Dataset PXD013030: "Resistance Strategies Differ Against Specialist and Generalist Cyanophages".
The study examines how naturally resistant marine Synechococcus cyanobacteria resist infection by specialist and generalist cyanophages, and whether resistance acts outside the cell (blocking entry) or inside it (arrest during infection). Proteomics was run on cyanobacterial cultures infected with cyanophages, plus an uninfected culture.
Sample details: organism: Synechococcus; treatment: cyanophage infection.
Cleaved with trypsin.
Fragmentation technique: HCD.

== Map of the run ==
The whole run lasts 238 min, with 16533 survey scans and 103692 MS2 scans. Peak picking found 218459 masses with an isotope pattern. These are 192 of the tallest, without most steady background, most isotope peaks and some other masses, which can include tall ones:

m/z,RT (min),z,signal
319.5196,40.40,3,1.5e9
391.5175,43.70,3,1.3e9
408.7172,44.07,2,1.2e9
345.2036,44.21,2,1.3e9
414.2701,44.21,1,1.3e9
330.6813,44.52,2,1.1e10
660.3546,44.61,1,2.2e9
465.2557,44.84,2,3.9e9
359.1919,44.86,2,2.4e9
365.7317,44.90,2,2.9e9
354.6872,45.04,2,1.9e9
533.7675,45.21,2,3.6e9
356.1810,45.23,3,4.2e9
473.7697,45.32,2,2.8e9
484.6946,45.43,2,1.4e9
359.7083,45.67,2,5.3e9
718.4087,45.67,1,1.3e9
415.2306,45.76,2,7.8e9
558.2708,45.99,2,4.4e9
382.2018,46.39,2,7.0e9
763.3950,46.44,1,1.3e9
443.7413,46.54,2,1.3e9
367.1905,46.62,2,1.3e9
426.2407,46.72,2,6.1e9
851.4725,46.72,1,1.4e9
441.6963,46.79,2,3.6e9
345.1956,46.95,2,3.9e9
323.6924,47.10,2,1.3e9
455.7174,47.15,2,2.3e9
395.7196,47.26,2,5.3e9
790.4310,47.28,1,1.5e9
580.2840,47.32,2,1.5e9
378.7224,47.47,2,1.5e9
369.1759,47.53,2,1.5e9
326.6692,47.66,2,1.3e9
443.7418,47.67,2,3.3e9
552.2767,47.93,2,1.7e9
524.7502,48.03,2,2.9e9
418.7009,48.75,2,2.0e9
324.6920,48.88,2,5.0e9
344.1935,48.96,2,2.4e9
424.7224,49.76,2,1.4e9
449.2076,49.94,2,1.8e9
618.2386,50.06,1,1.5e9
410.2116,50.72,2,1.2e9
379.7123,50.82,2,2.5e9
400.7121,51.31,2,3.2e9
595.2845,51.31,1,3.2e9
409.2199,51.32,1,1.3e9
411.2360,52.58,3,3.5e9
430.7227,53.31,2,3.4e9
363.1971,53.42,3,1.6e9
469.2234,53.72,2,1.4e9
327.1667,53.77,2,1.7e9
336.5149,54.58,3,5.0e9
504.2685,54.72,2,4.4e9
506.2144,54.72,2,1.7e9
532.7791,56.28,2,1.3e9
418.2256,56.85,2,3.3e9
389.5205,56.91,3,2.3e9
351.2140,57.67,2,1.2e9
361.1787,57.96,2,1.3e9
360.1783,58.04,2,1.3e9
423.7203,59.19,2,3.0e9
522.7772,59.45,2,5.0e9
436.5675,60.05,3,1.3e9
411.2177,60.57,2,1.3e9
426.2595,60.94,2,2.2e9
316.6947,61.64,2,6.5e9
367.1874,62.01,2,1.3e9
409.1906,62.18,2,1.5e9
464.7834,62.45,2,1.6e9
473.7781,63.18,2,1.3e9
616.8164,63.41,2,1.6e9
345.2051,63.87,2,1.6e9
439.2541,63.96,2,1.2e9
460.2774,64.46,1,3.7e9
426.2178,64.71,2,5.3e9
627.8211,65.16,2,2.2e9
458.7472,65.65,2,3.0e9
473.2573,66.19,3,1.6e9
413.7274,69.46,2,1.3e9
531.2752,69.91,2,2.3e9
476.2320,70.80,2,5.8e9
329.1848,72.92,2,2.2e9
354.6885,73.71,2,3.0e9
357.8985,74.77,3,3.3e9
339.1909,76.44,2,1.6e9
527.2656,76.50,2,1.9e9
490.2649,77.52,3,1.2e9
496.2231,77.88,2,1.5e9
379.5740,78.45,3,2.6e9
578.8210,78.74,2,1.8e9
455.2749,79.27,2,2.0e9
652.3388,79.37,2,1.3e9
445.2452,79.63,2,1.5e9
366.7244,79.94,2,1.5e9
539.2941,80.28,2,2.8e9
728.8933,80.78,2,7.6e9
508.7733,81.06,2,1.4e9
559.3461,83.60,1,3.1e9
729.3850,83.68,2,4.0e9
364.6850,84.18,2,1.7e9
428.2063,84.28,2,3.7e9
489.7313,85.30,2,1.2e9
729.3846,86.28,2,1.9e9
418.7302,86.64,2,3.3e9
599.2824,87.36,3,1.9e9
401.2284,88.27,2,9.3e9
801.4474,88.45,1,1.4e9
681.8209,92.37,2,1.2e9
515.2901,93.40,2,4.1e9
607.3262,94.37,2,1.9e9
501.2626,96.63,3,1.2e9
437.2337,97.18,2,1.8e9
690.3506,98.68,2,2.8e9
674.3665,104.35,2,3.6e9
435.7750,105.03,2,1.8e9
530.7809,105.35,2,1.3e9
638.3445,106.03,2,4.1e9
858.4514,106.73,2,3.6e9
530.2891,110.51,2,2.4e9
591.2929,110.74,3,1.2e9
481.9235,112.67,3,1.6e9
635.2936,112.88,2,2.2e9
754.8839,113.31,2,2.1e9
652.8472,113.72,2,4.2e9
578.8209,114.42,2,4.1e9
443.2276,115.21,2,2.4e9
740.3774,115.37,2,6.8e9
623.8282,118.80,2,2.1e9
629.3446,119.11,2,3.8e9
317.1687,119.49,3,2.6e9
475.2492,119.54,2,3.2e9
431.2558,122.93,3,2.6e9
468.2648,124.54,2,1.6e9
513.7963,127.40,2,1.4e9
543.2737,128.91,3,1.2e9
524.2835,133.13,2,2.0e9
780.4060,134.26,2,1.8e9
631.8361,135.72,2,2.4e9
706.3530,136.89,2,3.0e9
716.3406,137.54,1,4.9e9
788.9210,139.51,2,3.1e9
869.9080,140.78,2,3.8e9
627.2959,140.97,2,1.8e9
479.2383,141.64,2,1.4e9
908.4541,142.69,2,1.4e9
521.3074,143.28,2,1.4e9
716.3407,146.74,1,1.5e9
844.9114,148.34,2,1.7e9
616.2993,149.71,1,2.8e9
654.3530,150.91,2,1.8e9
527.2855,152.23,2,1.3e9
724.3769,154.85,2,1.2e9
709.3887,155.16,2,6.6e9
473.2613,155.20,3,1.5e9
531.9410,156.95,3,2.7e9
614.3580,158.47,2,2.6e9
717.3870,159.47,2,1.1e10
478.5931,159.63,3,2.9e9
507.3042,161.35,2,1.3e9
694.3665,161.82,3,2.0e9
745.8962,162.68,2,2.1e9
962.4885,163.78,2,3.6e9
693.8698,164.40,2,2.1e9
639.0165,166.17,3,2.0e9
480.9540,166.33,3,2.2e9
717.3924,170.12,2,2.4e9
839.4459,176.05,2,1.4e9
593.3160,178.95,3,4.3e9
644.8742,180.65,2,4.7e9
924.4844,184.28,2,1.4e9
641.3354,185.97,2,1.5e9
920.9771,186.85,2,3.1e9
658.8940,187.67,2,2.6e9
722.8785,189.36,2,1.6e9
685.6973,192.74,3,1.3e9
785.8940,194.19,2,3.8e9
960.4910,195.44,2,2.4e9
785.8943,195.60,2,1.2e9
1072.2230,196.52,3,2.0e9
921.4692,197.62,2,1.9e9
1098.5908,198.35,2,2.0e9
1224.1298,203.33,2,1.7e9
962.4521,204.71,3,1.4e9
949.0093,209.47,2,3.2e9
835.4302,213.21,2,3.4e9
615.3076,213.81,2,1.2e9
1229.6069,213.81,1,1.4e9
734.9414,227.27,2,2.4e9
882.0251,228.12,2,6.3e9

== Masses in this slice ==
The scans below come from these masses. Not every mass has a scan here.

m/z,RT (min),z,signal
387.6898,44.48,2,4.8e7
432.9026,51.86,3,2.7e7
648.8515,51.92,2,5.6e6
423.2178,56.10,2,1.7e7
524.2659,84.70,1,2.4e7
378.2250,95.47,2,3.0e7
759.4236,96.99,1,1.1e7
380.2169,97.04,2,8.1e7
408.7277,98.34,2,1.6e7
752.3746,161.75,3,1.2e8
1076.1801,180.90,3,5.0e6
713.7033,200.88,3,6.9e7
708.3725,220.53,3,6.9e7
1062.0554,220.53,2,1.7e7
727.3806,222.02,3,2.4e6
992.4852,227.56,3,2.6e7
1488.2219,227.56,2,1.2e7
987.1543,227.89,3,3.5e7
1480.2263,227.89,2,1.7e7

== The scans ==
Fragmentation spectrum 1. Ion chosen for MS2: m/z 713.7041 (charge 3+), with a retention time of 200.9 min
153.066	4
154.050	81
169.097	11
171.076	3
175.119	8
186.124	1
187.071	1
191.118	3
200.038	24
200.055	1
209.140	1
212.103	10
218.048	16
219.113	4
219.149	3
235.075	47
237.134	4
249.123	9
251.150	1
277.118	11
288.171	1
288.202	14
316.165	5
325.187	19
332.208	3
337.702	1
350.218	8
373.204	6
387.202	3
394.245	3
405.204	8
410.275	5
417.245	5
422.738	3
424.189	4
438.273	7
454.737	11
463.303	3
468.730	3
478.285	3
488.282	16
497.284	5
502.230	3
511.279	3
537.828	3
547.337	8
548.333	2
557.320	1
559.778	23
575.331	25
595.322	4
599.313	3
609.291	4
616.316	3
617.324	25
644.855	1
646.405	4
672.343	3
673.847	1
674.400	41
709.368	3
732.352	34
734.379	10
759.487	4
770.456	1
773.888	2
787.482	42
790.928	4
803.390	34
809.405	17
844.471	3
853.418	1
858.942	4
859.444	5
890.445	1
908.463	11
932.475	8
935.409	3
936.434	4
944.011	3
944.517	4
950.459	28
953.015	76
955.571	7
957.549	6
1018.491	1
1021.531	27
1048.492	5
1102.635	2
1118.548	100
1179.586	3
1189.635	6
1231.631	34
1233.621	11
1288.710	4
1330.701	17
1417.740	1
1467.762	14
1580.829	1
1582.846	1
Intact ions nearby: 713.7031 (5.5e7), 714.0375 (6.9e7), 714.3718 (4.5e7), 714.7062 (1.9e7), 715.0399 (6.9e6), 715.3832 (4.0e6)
ID: SM[+15.9949]PNLLHVLPAFADEAELR
Match probability: 0.99
Identified fragments: 1118.548 (y10+), 953.015 (y17++), 235.075 (b2+), 674.400 (int PNLLHV), 1231.631 (y11+), 803.390 (y7+), 732.352 (y6+), 950.459 (y8+), 575.331 (int PNLLH), 617.324 (y5+), 559.778 (y10++), 325.187 (int PNL), 1330.701 (y12+), 809.405 (b7+), 488.282 (y4+), 288.202 (y2+), 1467.762 (y13+), 454.737 (b8++), 908.463 (b8+), 169.097 (int PA), 212.103 (int PN), 734.379 (y13++), 350.218 (int LHV), 405.204 (b7++), 175.119 (y1+), 438.273 (int PNLL), 1189.635 (b11+), 957.549 (b9-CH4SO+), 316.165 (int PAF), 417.245 (y3+), 944.517 (y17-H2O++ M+1), 237.134 (int HV), 595.322 (b11++), 219.113 (int AF), 790.928 (y14++), 171.076 (b2-CH4SO+), 599.313 (y5-H2O+), 502.230 (int PAFAD), 511.279 (b9++), 944.011 (y17-H2O++), 191.118 (int AF-CO), 844.471 (b8-CH4SO+), 463.303 (int LLHV), 672.343 (b6+), 616.316 (y11++), 387.202 (int PAFA), 853.418 (b16-NH3++), 187.071 (int AD), 251.150 (int LH), 209.140 (int HV-CO), 890.445 (b8-H2O+), 1580.829 (y14+)

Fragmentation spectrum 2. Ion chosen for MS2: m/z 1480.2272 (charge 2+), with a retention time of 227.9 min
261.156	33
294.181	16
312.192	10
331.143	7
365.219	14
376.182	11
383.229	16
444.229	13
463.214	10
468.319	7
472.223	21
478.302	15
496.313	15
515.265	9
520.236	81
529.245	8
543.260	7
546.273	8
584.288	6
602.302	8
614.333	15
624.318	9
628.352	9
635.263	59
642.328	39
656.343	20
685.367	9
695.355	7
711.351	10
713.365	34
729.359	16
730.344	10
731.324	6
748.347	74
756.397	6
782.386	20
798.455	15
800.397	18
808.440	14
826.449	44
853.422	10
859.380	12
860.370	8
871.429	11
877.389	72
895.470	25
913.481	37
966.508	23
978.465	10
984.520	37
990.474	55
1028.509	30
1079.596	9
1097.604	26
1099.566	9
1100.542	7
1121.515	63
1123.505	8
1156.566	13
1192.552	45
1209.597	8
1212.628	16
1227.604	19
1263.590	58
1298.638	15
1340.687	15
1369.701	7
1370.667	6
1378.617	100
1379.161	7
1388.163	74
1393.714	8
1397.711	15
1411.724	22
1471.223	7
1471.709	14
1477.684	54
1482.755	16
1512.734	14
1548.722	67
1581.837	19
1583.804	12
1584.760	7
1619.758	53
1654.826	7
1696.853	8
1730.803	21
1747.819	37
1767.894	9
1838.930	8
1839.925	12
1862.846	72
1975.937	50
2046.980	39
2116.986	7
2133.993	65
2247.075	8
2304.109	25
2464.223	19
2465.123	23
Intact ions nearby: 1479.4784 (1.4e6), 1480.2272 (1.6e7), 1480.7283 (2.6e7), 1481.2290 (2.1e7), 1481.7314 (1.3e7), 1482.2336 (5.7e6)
ID: IAPTLC[+57.0215]GLSALDQAAVDAAMLELDGSDNK
Match probability: 0.99
Identified fragments: 1378.617 (y13+), 520.236 (y5+), 748.347 (y7+), 1388.163 (y27++), 877.389 (y8+), 1862.846 (y18+), 1548.722 (y15+), 2133.993 (y21+), 1121.515 (y10+), 635.263 (y6+), 1263.590 (y12+), 990.474 (y9+), 1477.684 (y14+), 1619.758 (y16+), 1975.937 (y19+), 1192.552 (y11+), 826.449 (b8+), 642.328 (int PTLC[+57.0215]GL), 2046.980 (y20+), 984.520 (b10+), 1747.819 (y17+), 913.481 (b9+), 713.365 (b7+), 261.156 (y2+), 1097.604 (b11+), 2304.109 (y23+), 895.470 (b9-H2O+), 966.508 (b10-H2O+), 1411.724 (b14+), 1730.803 (y17-NH3+), 472.223 (int PTLC[+57.0215]), 656.343 (b6+), 1581.837 (b16+), 1212.628 (b12+), 294.181 (int PTL-H2O), 1482.755 (b15+), 383.229 (b4+), 478.302 (b5-H2O+), 1340.687 (b13+), 496.313 (b5+), 798.455 (a8+), 365.219 (b4-H2O+), 1471.709 (p-NH3++), 808.440 (b8-H2O+), 444.229 (int LC[+57.0215]GL), 859.380 (y8-H2O+), 1839.925 (b19+ M+1), 376.182 (y3+), 312.192 (int PTL), 730.344 (y7-H2O+), 463.214 (y4+), 685.367 (a7+), 628.352 (a6+), 1079.596 (b11-H2O+), 1767.894 (b18+), 529.245 (int PTLC[+57.0215]G), 860.370 (y8-NH3+), 1696.853 (b17+), 1393.714 (b14-H2O+), 1838.930 (b19+), 2247.075 (y22+), 695.355 (b7-H2O+), 2116.986 (y21-NH3+), 1379.161 (y27-H2O++), 468.319 (a5+), 331.143 (int LC[+57.0215]G), 1471.223 (p-H2O++), 731.324 (y7-NH3+)

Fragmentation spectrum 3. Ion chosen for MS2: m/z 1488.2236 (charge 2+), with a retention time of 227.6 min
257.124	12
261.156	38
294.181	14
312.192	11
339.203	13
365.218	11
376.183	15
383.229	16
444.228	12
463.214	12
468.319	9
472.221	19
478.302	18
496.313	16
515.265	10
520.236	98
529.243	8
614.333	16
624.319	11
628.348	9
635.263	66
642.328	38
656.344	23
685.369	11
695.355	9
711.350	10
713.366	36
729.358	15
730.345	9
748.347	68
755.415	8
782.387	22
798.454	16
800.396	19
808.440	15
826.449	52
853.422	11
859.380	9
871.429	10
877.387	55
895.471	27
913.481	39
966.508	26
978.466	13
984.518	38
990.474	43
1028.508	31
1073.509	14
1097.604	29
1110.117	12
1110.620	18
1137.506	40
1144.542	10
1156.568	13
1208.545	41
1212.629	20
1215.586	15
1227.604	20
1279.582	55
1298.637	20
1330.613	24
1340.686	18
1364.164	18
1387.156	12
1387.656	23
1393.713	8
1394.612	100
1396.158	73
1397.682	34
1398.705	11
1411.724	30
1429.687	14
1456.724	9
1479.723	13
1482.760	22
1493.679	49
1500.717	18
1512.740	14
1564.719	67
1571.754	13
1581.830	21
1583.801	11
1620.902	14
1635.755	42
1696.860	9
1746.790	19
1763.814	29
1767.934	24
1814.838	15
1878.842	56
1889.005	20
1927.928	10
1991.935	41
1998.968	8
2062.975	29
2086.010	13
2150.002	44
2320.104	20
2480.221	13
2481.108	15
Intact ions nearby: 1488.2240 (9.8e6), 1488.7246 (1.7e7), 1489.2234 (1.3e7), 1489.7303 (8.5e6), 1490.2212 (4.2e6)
Against scan 2, the neutral mass is about 15.99 Da heavier. Shared peaks include scan 2's y2+, y3+, y4+, y5+, y6+, y7+, y8+ and y9+. Shifted by that mass: that scan's y10+ to 1137.506, y11+ to 1208.545, y12+ to 1279.582, y13+ to 1394.612, y14+ to 1493.679.
ID: IAPTLC[+57.0215]GLSALDQAAVDAAM[+15.9949]LELDGSDNK
Match probability: 0.99
Identified fragments: 1394.612 (y13+), 520.236 (y5+), 1396.158 (y27++), 748.347 (y7+), 1564.719 (y15+), 635.263 (y6+), 1878.842 (y18+), 1279.582 (y12+), 877.387 (y8+), 826.449 (b8+), 1493.679 (y14+), 2150.002 (y21+), 990.474 (y9+), 1635.755 (y16+), 1208.545 (y11+), 1991.935 (y19+), 1137.506 (y10+), 913.481 (b9+), 261.156 (y2+), 642.328 (int PTLC[+57.0215]GL), 984.518 (b10+), 713.366 (b7+), 1411.724 (b14+), 2062.975 (y20+), 1097.604 (b11+), 1763.814 (y17+), 895.471 (b9-H2O+), 966.508 (b10-H2O+), 1330.613 (y13-CH4SO+), 656.344 (b6+), 1387.656 (y27-NH3++), 1482.760 (b15+), 1581.830 (b16+), 2320.104 (y23+), 1212.629 (b12+), 1746.790 (y17-NH3+), 472.221 (int PTLC[+57.0215]), 1340.686 (b13+), 1500.717 (y15-CH4SO+), 1364.164 (y27-CH4SO++), 478.302 (b5-H2O+), 496.313 (b5+), 383.229 (b4+), 798.454 (a8+), 376.183 (y3+), 808.440 (b8-H2O+), 1215.586 (y12-CH4SO+), 1814.838 (y18-CH4SO+), 294.181 (int PTL-H2O), 1073.509 (y10-CH4SO+), 1429.687 (y14-CH4SO+), 1571.754 (y16-CH4SO+), 1387.156 (y27-H2O++), 463.214 (y4+), 444.228 (int LC[+57.0215]GL), 365.218 (b4-H2O+), 312.192 (int PTL), 685.369 (a7+), 1144.542 (y11-CH4SO+), 1927.928 (y19-CH4SO+), 468.319 (a5+), 695.355 (b7-H2O+), 1696.860 (b17+), 628.348 (a6+), 859.380 (y8-H2O+), 1393.713 (b14-H2O+), 1998.968 (y20-CH4SO+), 529.243 (int PTLC[+57.0215]G)

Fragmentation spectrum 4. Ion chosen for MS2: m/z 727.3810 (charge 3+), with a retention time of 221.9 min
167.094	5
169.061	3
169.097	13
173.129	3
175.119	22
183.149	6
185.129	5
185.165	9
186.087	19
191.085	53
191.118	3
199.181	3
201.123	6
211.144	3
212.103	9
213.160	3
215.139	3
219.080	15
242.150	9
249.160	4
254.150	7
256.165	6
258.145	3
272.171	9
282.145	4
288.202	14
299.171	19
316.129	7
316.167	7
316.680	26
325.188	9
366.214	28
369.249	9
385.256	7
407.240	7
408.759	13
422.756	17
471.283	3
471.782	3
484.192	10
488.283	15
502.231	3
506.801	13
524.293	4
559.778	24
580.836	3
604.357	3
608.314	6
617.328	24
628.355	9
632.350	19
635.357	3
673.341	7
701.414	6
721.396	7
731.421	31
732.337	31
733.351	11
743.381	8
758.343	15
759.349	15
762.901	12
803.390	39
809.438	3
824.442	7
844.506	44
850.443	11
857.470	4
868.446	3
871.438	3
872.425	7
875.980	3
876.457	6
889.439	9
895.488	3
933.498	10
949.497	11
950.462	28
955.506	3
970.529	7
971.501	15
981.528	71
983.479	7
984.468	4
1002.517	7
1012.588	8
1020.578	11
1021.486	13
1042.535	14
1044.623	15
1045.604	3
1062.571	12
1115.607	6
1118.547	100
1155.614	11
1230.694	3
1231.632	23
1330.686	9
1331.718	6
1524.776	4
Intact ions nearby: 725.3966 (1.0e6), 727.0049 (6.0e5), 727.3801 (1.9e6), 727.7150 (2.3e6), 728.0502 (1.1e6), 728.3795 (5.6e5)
Relative to scan 1, this peptide measures about 41.03 Da heavier. The peaks in common include scan 1's y4+, y5+, y7+, y8+, y10+, y10++, y11+ and y12+. Shifted by that mass: scan 1's b8+ to 949.497.
ID: SMPNLLH[+57.0215]VLPAFADEAELR
Match probability: 0.90
Identified fragments: 1118.547 (y10+), 981.528 (y17++), 191.085 (a2+), 803.390 (y7+), 731.421 (int PNLLH[+57.0215]V), 950.462 (y8+), 617.328 (y5+), 559.778 (y10++), 1231.632 (y11+), 175.119 (y1+), 632.350 (int PNLLH[+57.0215]), 219.080 (b2+), 488.283 (y4+), 288.202 (y2+), 1021.486 (y9+), 169.097 (int PA), 762.901 (y13++), 1062.571 (b9+), 949.497 (b8+), 1330.686 (y12+), 185.165 (int VL-CO), 212.103 (int PN), 325.188 (int PNL), 316.167 (int PAF), 407.240 (int LH[+57.0215]V), 316.129 (b3+), 183.149 (int LP-CO), 1524.776 (y13+), 211.144 (int LP), 213.160 (int VL), 502.231 (int PAFAD), 875.980 (y15++)

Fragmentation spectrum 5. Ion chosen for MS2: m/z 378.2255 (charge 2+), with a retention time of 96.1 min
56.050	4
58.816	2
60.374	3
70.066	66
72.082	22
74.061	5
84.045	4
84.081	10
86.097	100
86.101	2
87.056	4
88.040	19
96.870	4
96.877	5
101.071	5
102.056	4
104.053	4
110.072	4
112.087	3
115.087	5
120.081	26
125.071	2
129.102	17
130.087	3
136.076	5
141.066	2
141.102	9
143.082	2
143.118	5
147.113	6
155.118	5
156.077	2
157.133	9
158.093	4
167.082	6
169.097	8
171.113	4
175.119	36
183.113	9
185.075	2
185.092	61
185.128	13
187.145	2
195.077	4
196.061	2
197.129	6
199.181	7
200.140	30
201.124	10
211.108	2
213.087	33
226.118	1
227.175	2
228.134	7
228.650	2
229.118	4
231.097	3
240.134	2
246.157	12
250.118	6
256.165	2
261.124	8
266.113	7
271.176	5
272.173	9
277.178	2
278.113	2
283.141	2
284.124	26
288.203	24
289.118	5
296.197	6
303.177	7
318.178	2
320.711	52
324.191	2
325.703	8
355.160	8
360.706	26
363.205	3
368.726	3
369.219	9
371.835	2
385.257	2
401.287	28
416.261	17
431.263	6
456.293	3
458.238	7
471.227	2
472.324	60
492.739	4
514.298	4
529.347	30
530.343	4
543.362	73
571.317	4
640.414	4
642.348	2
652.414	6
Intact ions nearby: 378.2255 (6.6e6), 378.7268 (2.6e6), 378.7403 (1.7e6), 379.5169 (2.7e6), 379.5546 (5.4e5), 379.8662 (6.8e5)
ID: DPAAILR
Match probability: 0.98
Identified fragments: 86.097 (immonium L/I), 543.362 (y5+), 70.066 (immonium P), 185.092 (a2+), 472.324 (y4+), 320.711 (y6++), 175.119 (y1+), 213.087 (b2+), 401.287 (y3+), 284.124 (b3+), 288.203 (y2+), 88.040 (a1+), 185.128 (int AI), 369.219 (p-H2O++), 141.102 (int PA-CO), 157.133 (int AI-CO), 169.097 (int PA), 355.160 (b4+), 266.113 (b3-H2O+), 199.181 (int IL-CO), 115.087 (int AA-CO), 271.176 (y2-NH3+), 195.077 (b2-H2O+), 640.414 (y6+), 158.093 (y1-NH3+), 112.087 (immonium R-NH3), 240.134 (int PAA), 227.175 (int IL), 143.082 (int AA), 256.165 (int AAI)

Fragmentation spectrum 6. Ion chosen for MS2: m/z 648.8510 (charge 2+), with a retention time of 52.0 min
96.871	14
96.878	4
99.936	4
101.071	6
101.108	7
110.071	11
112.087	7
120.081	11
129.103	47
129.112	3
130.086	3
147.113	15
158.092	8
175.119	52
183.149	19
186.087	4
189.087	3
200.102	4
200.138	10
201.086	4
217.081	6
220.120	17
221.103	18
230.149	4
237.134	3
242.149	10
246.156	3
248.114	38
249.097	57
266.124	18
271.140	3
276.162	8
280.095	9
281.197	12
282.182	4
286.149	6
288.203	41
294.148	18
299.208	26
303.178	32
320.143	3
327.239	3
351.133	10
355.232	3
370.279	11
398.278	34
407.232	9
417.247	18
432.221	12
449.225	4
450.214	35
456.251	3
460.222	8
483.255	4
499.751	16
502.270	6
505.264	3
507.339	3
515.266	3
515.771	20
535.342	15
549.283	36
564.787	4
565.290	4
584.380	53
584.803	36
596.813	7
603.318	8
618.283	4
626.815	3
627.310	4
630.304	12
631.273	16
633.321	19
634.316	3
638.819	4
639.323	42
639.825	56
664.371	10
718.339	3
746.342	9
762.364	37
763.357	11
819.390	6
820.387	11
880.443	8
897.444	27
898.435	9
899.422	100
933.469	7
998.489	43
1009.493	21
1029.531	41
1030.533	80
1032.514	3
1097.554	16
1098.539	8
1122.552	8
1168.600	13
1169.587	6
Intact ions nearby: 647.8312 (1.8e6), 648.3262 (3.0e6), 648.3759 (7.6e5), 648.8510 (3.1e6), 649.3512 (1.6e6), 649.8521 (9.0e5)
ID: KAVVHETDELR
Match probability: 0.99
Identified fragments: 899.422 (y7+), 175.119 (y1+), 998.489 (y8+), 288.203 (y2+), 762.364 (y6+), 549.283 (y9++), 584.803 (y10++), 450.214 (y7++), 398.278 (b4+), 299.208 (b3+), 1009.493 (b9+), 633.321 (y5+), 417.247 (y3+), 1097.554 (y9+), 499.751 (y8++), 535.342 (b5+), 1168.600 (y10+), 281.197 (b3-H2O+), 432.221 (b8-NH3++), 370.279 (a4+), 110.071 (immonium H), 664.371 (b6+), 200.138 (b2+), 880.443 (b8+), 158.092 (y1-NH3+), 101.108 (a1+), 112.087 (immonium R-NH3), 217.081 (int TD), 282.182 (b3-NH3+), 507.339 (a5+), 189.087 (int TD-CO), 237.134 (int VH), 129.112 (immonium R)

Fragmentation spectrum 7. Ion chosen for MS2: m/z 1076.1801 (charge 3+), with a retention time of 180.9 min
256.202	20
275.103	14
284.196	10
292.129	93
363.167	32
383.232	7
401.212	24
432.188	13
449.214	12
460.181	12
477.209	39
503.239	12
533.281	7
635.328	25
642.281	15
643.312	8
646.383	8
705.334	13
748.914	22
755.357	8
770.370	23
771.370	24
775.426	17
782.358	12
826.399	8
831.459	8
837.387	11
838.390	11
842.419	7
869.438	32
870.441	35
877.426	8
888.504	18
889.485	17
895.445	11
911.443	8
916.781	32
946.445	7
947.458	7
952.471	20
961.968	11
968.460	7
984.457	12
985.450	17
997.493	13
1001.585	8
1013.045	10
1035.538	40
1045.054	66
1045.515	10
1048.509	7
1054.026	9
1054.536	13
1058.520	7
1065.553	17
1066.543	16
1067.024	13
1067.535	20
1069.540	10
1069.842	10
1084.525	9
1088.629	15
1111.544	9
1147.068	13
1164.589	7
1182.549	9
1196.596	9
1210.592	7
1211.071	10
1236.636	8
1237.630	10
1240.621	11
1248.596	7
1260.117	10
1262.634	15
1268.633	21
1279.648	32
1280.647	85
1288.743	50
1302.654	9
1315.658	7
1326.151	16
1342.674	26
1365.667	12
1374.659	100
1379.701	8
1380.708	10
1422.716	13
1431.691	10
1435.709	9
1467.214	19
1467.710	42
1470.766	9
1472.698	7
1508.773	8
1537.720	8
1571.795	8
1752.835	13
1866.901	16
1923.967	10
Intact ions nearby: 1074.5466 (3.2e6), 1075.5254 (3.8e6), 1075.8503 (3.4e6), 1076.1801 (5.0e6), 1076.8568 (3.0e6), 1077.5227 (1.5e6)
ID: YQANPN[+0.9840]GSVADIAGITNDSGNVLGLM[+15.9949]PHPER as its M+2 isotope
Match probability: 0.90
Identified fragments: 1374.659 (y27++), 292.129 (b2+), 1467.710 (y29++ M+1), 477.209 (b4+), 363.167 (b3+), 1342.674 (y27-CH4SO++), 635.328 (y5+), 401.212 (y3+), 1268.633 (y25++), 952.471 (y8+), 1467.214 (y29++), 985.450 (b10-H2O+), 1065.553 (y9+), 1326.151 (y26++), 275.103 (b2-NH3+), 1054.536 (y20++ M+1), 1147.068 (y22++), 1752.835 (y16+), 1422.716 (y13+), 997.493 (y19++), 1365.667 (y27-H2O++), 449.214 (a4+), 782.358 (y6+), 460.181 (b4-NH3+), 895.445 (y7+), 961.968 (y18++), 1045.515 (y20-NH3++), 1069.842 (p-NH3+++), 284.196 (int LGL), 1431.691 (y28++), 1260.117 (y25-NH3++), 1111.544 (y21++), 1196.596 (y23++), 1054.026 (y20++), 826.399 (y15++), 1236.636 (y25-CH4SO++), 877.426 (y7-H2O+), 1537.720 (y14+), 533.281 (y9++), 1472.698 (b15+), 1048.509 (y9-NH3+)

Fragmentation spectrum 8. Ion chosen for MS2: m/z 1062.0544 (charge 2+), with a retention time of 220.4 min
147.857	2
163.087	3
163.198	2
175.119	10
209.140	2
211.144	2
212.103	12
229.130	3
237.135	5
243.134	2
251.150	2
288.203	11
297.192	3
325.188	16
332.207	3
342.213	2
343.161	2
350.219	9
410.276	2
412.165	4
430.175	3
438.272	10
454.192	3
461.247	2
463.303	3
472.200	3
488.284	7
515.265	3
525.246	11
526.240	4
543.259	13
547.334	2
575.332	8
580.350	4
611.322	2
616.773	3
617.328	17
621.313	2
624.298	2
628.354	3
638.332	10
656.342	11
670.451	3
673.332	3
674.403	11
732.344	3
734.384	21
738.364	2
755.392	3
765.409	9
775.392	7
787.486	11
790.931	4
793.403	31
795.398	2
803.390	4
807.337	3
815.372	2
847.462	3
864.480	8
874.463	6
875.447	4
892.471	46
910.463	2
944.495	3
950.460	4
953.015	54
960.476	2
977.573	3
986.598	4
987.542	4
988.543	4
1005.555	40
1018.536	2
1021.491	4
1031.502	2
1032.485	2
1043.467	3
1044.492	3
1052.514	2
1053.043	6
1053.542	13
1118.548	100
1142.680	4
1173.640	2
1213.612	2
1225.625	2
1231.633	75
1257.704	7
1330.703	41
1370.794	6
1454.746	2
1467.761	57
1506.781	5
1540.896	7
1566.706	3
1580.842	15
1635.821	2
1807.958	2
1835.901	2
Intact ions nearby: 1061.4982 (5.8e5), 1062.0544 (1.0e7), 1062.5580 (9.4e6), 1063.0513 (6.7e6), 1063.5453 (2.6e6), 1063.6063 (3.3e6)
Against scan 4, this peptide measures about 57.03 Da lighter. Recurring here: that scan's y4+, y5+, y7+, y8+, y9+, y10+, y11+ and y12+. Moved by the same mass, divided by the ion's charge: that scan's b8+ to 892.471, b9+ to 1005.555, y13+ to 1467.761, y13++ to 734.384, y15++ to 847.462.
ID: SMPNLLHVLPAFADEAELR
Match probability: 0.99
Identified fragments: 1118.548 (y10+), 1231.633 (y11+), 1467.761 (y13+), 953.015 (y17++), 892.471 (b8+), 1330.703 (y12+), 1005.555 (b9+), 793.403 (b7+), 734.384 (y13++), 617.328 (y5+), 325.188 (int PNL), 1580.842 (y14+), 543.259 (b5+), 1053.542 (p-NH3++), 212.103 (int PN), 525.246 (b5-H2O+), 656.342 (b6+), 674.403 (int PNLLHV), 288.203 (y2+), 638.332 (b6-H2O+), 438.272 (int PNLL), 175.119 (y1+), 765.409 (a7+), 350.219 (int LHV), 575.332 (int PNLLH), 864.480 (a8+), 488.284 (y4+), 775.392 (b7-H2O+), 874.463 (b8-H2O+), 1053.043 (p-H2O++), 1506.781 (b14+), 237.135 (int HV), 790.931 (y14++), 988.543 (b9-H2O+ M+1), 1021.491 (y9+), 950.460 (y8+), 412.165 (b4-H2O+), 803.390 (y7+), 987.542 (b9-H2O+), 875.447 (b8-NH3+), 463.303 (int LLHV), 515.265 (a5+), 430.175 (b4+), 847.462 (y15++), 944.495 (y17-NH3++), 1835.901 (b17+), 1213.612 (y11-H2O+), 251.150 (int LH), 1807.958 (y16+), 1018.536 (y18++), 209.140 (int HV-CO), 211.144 (int LP), 1635.821 (b15+), 243.134 (int EL), 1173.640 (b11+)

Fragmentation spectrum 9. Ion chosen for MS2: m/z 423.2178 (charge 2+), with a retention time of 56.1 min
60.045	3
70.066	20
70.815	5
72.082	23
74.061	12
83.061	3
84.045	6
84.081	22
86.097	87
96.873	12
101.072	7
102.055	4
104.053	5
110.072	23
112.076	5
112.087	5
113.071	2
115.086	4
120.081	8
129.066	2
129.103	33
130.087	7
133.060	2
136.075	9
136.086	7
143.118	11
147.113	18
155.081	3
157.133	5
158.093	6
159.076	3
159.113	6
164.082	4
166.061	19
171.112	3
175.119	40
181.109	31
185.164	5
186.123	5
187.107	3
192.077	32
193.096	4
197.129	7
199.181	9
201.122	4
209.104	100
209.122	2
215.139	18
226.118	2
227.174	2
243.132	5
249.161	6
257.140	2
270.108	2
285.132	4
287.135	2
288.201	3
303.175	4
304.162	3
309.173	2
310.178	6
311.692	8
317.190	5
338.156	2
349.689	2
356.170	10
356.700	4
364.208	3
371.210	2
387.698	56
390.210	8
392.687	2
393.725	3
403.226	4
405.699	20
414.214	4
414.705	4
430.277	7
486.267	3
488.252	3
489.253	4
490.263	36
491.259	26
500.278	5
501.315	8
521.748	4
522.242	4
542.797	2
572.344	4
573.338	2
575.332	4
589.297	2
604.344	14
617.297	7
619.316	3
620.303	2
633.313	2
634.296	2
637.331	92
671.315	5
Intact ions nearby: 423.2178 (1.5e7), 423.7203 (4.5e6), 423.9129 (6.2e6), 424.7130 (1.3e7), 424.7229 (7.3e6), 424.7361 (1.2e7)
ID: AHFSVER
Match probability: 0.99
Identified fragments: 209.104 (b2+), 637.331 (y5+), 387.698 (y6++), 175.119 (y1+), 490.263 (y4+), 181.109 (a2+), 110.072 (immonium H), 72.082 (immonium V), 356.170 (b3+), 120.081 (immonium F), 158.093 (y1-NH3+), 159.113 (int SV-CO), 84.045 (immonium E-H2O), 112.087 (immonium R-NH3), 671.315 (b6+), 285.132 (int HF), 102.055 (immonium E), 414.214 (p-H2O++), 403.226 (y3+), 414.705 (p-NH3++), 304.162 (y2+), 187.107 (int SV), 60.045 (immonium S), 619.316 (y5-H2O+), 620.303 (y5-NH3+), 257.140 (int HF-CO), 287.135 (y2-NH3+)

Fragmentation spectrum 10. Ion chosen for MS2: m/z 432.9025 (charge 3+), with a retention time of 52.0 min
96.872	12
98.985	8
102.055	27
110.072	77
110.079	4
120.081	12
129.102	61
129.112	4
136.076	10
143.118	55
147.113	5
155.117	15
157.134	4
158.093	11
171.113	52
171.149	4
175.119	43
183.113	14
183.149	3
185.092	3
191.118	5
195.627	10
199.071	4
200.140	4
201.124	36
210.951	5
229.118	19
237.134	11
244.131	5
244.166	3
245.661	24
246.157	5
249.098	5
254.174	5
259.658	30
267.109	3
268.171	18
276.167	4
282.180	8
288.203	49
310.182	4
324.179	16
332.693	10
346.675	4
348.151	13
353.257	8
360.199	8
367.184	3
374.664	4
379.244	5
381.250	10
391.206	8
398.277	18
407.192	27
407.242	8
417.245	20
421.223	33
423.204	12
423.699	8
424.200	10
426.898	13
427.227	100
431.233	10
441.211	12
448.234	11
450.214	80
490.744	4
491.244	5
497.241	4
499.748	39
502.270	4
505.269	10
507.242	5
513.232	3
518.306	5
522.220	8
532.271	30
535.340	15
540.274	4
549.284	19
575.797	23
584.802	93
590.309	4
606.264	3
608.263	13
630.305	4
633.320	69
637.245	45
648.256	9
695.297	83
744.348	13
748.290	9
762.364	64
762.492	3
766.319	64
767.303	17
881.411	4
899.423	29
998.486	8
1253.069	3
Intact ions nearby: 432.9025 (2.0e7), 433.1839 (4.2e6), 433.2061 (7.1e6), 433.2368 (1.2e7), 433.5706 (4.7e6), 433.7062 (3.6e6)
The same neutral mass as scan 6, in a different charge state and at about the same time. Shared peaks include scan 6's y5+, y6+, y7+, y7++, y8+, y8++, y9++ and y10++.
ID: KAVVHETDELR
Match probability: 0.99
Identified fragments: 427.227 (p-NH3+++), 584.802 (y10++), 450.214 (y7++), 110.072 (immonium H), 633.320 (y5+), 762.364 (y6+), 143.118 (int AV-CO), 171.113 (int AV), 288.203 (y2+), 175.119 (y1+), 499.748 (y8++), 259.658 (b5-NH3++), 532.271 (y4+), 899.423 (y7+), 102.055 (immonium E), 575.797 (y10-H2O++), 417.245 (y3+), 549.284 (y9++), 268.171 (b5++), 398.277 (b4+), 324.179 (b6-NH3++), 535.340 (b5+), 183.113 (b2-NH3+), 426.898 (p-H2O+++), 744.348 (y6-H2O+), 441.211 (y7-H2O++), 237.134 (int VH), 158.093 (y1-NH3+), 332.693 (b6++), 381.250 (b4-NH3+), 282.180 (b3-NH3+), 998.486 (y8+), 407.242 (int AVVH), 249.098 (int HE-H2O), 518.306 (b5-NH3+), 491.244 (y8-H2O++ M+1), 540.274 (y9-H2O++), 881.411 (y7-H2O+), 200.140 (b2+), 490.744 (y8-H2O++), 267.109 (int HE)

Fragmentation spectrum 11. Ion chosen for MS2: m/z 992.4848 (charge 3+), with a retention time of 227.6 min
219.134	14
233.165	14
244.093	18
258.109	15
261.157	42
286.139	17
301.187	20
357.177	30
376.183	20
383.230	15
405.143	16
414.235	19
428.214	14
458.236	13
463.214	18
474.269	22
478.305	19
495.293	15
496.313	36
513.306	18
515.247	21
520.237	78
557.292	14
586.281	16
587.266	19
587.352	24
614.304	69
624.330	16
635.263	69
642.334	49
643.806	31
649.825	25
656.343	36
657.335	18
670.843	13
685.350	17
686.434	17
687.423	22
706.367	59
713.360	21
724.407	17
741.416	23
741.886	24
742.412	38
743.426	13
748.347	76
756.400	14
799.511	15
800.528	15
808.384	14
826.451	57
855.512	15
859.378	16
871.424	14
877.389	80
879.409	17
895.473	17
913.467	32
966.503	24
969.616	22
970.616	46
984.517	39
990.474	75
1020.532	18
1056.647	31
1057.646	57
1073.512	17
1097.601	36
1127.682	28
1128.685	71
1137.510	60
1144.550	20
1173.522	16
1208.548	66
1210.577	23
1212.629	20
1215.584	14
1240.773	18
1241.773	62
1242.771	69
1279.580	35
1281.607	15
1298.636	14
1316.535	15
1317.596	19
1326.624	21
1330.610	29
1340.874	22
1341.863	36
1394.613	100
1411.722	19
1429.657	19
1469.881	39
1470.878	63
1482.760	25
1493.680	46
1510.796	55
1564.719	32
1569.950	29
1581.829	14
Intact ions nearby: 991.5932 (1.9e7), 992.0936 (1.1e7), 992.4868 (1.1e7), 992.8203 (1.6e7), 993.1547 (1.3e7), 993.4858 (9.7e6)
Same neutral mass as scan 3, at another charge and at about the same time. Recurring here: scan 3's y8+, y9+, y10+, y11+, y12+, y13+, y14+ and y15+.
ID: IAPTLC[+57.0215]GLSALDQAAVDAAM[+15.9949]LELDGSDNK
Match probability: 0.99
Identified fragments: 1394.613 (y13+), 877.389 (y8+), 520.237 (y5+), 748.347 (y7+), 990.474 (y9+), 635.263 (y6+), 1208.548 (y11+), 1137.510 (y10+), 826.451 (b8+), 1493.680 (y14+), 261.157 (y2+), 984.517 (b10+), 1097.601 (b11+), 656.343 (b6+), 496.313 (b5+), 1279.580 (y12+), 1564.719 (y15+), 357.177 (int LDQ), 1330.610 (y13-CH4SO+), 1482.760 (b15+), 966.503 (b10-H2O+), 713.360 (b7+), 376.183 (y3+), 1144.550 (y11-CH4SO+), 1212.629 (b12+), 478.305 (b5-H2O+), 1411.722 (b14+), 463.214 (y4+), 244.093 (int DQ), 286.139 (int AVD), 895.473 (b9-H2O+), 1073.512 (y10-CH4SO+), 859.378 (y8-H2O+), 405.143 (int DAAM[+15.9949]), 258.109 (int DAA), 383.230 (b4+), 1215.584 (y12-CH4SO+), 1581.829 (b16+), 428.214 (int ALDQ)
Another precursor seems to contribute: LATGAVEVLASGIIVLNNVK [z=2] - 414.235 (b5+), 474.269 (y4+), 513.306 (b6+), 587.352 (y5+), 741.416 (b8+), 1056.647 (y10+), 1127.682 (y11+)

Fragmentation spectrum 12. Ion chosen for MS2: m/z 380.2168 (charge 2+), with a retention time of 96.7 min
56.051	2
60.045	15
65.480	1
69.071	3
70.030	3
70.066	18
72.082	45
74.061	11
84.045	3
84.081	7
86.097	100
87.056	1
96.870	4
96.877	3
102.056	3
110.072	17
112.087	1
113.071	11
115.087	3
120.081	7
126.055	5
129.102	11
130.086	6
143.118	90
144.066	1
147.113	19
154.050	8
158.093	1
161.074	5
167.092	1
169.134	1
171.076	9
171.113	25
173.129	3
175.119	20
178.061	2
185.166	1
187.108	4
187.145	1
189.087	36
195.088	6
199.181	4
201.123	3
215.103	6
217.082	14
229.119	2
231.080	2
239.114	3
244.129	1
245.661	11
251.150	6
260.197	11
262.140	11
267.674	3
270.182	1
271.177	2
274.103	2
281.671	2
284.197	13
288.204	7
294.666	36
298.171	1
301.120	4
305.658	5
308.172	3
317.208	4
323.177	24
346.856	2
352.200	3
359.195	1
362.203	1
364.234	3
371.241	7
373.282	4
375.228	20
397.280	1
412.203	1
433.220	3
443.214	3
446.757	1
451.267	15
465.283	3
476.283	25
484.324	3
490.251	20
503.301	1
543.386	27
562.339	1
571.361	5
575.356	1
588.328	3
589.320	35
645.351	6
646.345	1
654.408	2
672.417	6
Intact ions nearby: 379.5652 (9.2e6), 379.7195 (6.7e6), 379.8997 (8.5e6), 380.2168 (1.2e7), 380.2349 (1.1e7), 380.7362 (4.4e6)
ID: GLVDLDK
Match probability: 0.98
Identified fragments: 86.097 (immonium L/I), 143.118 (a2+), 72.082 (immonium V), 589.320 (y5+), 171.113 (b2+), 375.228 (y3+), 490.251 (y4+), 147.113 (y1+), 262.140 (y2+), 129.102 (y1-H2O+), 84.081 (immonium K-NH3), 215.103 (int VD), 130.086 (y1-NH3+), 187.108 (int VD-CO), 201.123 (int DL-CO), 443.214 (int VDLD), 229.119 (int DL), 244.129 (y2-H2O+), 270.182 (b3+)

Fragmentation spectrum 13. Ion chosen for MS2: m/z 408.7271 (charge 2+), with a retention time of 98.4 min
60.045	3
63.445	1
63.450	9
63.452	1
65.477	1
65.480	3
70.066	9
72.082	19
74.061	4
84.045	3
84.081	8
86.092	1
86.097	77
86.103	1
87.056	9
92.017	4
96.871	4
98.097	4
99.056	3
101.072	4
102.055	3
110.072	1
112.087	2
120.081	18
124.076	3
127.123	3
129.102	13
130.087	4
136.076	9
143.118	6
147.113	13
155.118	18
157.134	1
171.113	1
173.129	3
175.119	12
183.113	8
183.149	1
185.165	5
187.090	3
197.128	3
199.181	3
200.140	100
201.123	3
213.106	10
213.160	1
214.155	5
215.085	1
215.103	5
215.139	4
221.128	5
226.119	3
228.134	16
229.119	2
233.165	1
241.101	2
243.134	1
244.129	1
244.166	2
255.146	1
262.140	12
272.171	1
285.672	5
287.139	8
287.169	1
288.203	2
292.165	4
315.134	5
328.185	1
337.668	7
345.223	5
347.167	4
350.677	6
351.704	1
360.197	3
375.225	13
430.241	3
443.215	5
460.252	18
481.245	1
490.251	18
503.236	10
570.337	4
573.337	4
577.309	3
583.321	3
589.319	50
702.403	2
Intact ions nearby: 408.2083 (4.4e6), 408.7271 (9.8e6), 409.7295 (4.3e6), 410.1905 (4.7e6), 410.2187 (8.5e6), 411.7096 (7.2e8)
Relative to scan 12, the neutral mass is about 57.02 Da heavier. Recurring here: scan 12's y1+, y2+, y3+, y4+ and y5+. Shifted by that mass: that scan's b2+ to 228.134.
ID: [+57.0215]-GLVDLDK
Match probability: 0.85
Identified fragments: 200.140 (a2+), 86.097 (immonium L/I), 589.319 (y5+), 72.082 (immonium V), 490.251 (y4+), 228.134 (b2+), 375.225 (y3+), 129.102 (y1-H2O+), 147.113 (y1+), 262.140 (y2+), 87.056 (a1+), 84.081 (immonium K-NH3), 185.165 (int LV-CO), 443.215 (int VDLD), 215.103 (int VD), 130.087 (y1-NH3+), 201.123 (int DL-CO), 702.403 (y6+), 229.119 (int DL), 328.185 (int LVD), 213.160 (int LV), 351.704 (y6++), 244.129 (y2-H2O+)

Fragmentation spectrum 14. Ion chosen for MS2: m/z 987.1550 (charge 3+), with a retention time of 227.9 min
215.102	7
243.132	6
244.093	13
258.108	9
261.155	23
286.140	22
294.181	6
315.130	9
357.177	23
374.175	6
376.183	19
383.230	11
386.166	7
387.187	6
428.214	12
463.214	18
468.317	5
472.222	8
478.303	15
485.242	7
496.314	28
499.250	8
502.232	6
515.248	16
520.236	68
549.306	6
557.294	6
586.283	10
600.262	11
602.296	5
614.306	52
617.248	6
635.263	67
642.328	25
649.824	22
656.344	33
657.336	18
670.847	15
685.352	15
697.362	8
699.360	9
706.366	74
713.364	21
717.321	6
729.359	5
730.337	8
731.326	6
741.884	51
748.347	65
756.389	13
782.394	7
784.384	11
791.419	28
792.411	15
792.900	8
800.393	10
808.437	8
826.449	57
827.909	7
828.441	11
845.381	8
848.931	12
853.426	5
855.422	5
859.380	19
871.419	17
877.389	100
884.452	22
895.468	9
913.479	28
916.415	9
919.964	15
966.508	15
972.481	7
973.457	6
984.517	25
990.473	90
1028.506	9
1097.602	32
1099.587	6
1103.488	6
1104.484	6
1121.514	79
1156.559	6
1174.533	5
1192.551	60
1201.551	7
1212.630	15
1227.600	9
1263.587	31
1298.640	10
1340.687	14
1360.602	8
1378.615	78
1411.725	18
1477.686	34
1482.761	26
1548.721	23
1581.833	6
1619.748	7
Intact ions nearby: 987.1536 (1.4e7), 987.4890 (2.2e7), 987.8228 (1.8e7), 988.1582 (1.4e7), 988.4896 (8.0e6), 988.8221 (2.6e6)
The same neutral mass as scan 2, in a different charge state and at about the same time. Recurring here: that scan's y9+, y10+, y11+, y12+, y13+, y14+, y15+ and y16+.
ID: IAPTLC[+57.0215]GLSALDQAAVDAAMLELDGSDNK
Match probability: 0.99
Identified fragments: 877.389 (y8+), 990.473 (y9+), 1121.514 (y10+), 1378.615 (y13+), 520.236 (y5+), 635.263 (y6+), 748.347 (y7+), 1192.551 (y11+), 826.449 (b8+), 1477.686 (y14+), 656.344 (b6+), 1097.602 (b11+), 1263.587 (y12+), 913.479 (b9+), 496.314 (b5+), 1482.761 (b15+), 984.517 (b10+), 642.328 (int PTLC[+57.0215]GL), 357.177 (int LDQ), 1548.721 (y15+), 261.155 (y2+), 286.140 (int AVD), 713.364 (b7+), 376.183 (y3+), 859.380 (y8-H2O+), 463.214 (y4+), 1411.725 (b14+), 966.508 (b10-H2O+), 1212.630 (b12+), 478.303 (b5-H2O+), 1340.687 (b13+), 244.093 (int DQ), 428.214 (int ALDQ), 383.230 (b4+), 258.108 (int DAA), 895.468 (b9-H2O+), 315.130 (int DQA), 730.337 (y7-H2O+), 1360.602 (y13-H2O+), 808.437 (b8-H2O+), 472.222 (int PTLC[+57.0215]), 1619.748 (y16+), 215.102 (int VD), 386.166 (int DQAA), 731.326 (y7-NH3+), 1104.484 (y10-NH3+), 243.132 (int LE), 1581.833 (b16+), 617.248 (y6-H2O+), 387.187 (int SALD), 374.175 (int MLE), 1174.533 (y11-H2O+), 468.317 (a5+)

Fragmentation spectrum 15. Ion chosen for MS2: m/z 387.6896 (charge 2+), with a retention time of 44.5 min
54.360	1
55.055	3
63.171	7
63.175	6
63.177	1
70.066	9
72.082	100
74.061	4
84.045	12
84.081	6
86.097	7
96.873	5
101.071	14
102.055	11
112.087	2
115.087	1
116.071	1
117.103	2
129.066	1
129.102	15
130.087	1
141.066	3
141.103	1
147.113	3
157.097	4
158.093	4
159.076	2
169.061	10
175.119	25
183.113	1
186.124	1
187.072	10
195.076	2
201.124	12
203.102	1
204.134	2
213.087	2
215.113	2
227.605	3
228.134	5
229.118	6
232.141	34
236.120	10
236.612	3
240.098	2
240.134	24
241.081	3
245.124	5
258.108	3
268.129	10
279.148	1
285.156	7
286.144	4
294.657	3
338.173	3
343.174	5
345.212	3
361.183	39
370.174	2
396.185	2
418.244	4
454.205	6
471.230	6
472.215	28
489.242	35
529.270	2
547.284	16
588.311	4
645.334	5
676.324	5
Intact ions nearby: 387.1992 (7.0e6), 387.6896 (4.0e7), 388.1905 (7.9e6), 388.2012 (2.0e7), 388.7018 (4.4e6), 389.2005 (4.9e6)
ID: EGVQEGR
Match probability: 0.99
Identified fragments: 72.082 (immonium V), 361.183 (y3+), 489.242 (y4+), 232.141 (y2+), 472.215 (y4-NH3+), 175.119 (y1+), 129.102 (int GV-CO), 101.071 (immonium Q), 84.045 (immonium E-H2O), 102.055 (a1+), 169.061 (b2-H2O+), 236.120 (y4-H2O++), 187.072 (b2+), 268.129 (b3-H2O+), 285.156 (int GVQ), 471.230 (y4-H2O+), 245.124 (y4++), 645.334 (y6+), 343.174 (y3-H2O+), 228.134 (int VQ), 158.093 (y1-NH3+), 286.144 (b3+), 588.311 (y5+), 157.097 (int GV), 294.657 (y5++), 236.612 (y4-NH3++), 258.108 (int QE), 396.185 (b4-H2O+), 112.087 (immonium R-NH3), 215.113 (y2-NH3+), 159.076 (a2+), 240.098 (int QE-H2O)

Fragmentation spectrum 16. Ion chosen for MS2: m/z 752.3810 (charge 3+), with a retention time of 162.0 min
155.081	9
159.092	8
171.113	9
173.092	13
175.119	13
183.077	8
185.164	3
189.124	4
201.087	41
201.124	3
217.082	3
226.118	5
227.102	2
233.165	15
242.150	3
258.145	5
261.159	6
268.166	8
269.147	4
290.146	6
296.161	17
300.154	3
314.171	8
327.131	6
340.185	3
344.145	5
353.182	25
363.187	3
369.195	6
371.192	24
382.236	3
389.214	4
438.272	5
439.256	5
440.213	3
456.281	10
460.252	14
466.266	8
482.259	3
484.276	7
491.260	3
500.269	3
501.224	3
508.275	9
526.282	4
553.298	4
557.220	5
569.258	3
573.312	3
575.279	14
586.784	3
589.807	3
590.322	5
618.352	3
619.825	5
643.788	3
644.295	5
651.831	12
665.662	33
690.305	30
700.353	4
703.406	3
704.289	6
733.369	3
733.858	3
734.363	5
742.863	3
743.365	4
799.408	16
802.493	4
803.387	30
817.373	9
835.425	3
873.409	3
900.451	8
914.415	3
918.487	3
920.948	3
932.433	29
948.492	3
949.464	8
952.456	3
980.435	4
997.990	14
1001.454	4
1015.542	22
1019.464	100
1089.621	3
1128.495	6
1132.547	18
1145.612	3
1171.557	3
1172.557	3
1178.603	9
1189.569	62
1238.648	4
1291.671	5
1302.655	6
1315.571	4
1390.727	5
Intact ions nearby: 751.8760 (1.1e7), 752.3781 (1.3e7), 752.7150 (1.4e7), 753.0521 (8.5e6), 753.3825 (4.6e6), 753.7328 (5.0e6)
ID: IFPGGDTEFLYPK[+57.0215]DGVVSEK
Match probability: 0.40
Identified fragments: 665.662 (y18+++), 1015.542 (y9+), 233.165 (a2+), 997.990 (y18++), 173.092 (y3-H2O++), 508.275 (y9++), 817.373 (b8+), 1178.603 (y10+), 949.464 (y17++), 261.159 (b2+), 258.145 (y2-H2O+), 589.807 (y10++), 618.352 (y6+), 363.187 (y3+), 918.487 (y8+), 920.948 (y16++), 733.369 (y7+)

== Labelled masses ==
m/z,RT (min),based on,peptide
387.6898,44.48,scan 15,EGVQEGR
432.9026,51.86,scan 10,KAVVHETDELR
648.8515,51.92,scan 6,KAVVHETDELR
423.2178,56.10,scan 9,AHFSVER
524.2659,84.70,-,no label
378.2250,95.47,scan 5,DPAAILR
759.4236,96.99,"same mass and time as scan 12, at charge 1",GLVDLDK
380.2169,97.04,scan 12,GLVDLDK
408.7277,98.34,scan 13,[+57.0215]-GLVDLDK
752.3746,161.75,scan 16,IFPGGDTEFLYPK[+57.0215]DGVVSEK (only a guess)
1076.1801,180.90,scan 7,YQANPN[+0.9840]GSVADIAGITNDSGNVLGLM[+15.9949]PHPER as its M+2 isotope
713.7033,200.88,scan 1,SM[+15.9949]PNLLHVLPAFADEAELR
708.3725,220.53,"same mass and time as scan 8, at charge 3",SMPNLLHVLPAFADEAELR
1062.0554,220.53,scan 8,SMPNLLHVLPAFADEAELR
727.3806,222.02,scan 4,SMPNLLH[+57.0215]VLPAFADEAELR
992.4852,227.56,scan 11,IAPTLC[+57.0215]GLSALDQAAVDAAM[+15.9949]LELDGSDNK
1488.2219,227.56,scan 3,IAPTLC[+57.0215]GLSALDQAAVDAAM[+15.9949]LELDGSDNK
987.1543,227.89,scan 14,IAPTLC[+57.0215]GLSALDQAAVDAAMLELDGSDNK
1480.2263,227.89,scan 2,IAPTLC[+57.0215]GLSALDQAAVDAAMLELDGSDNK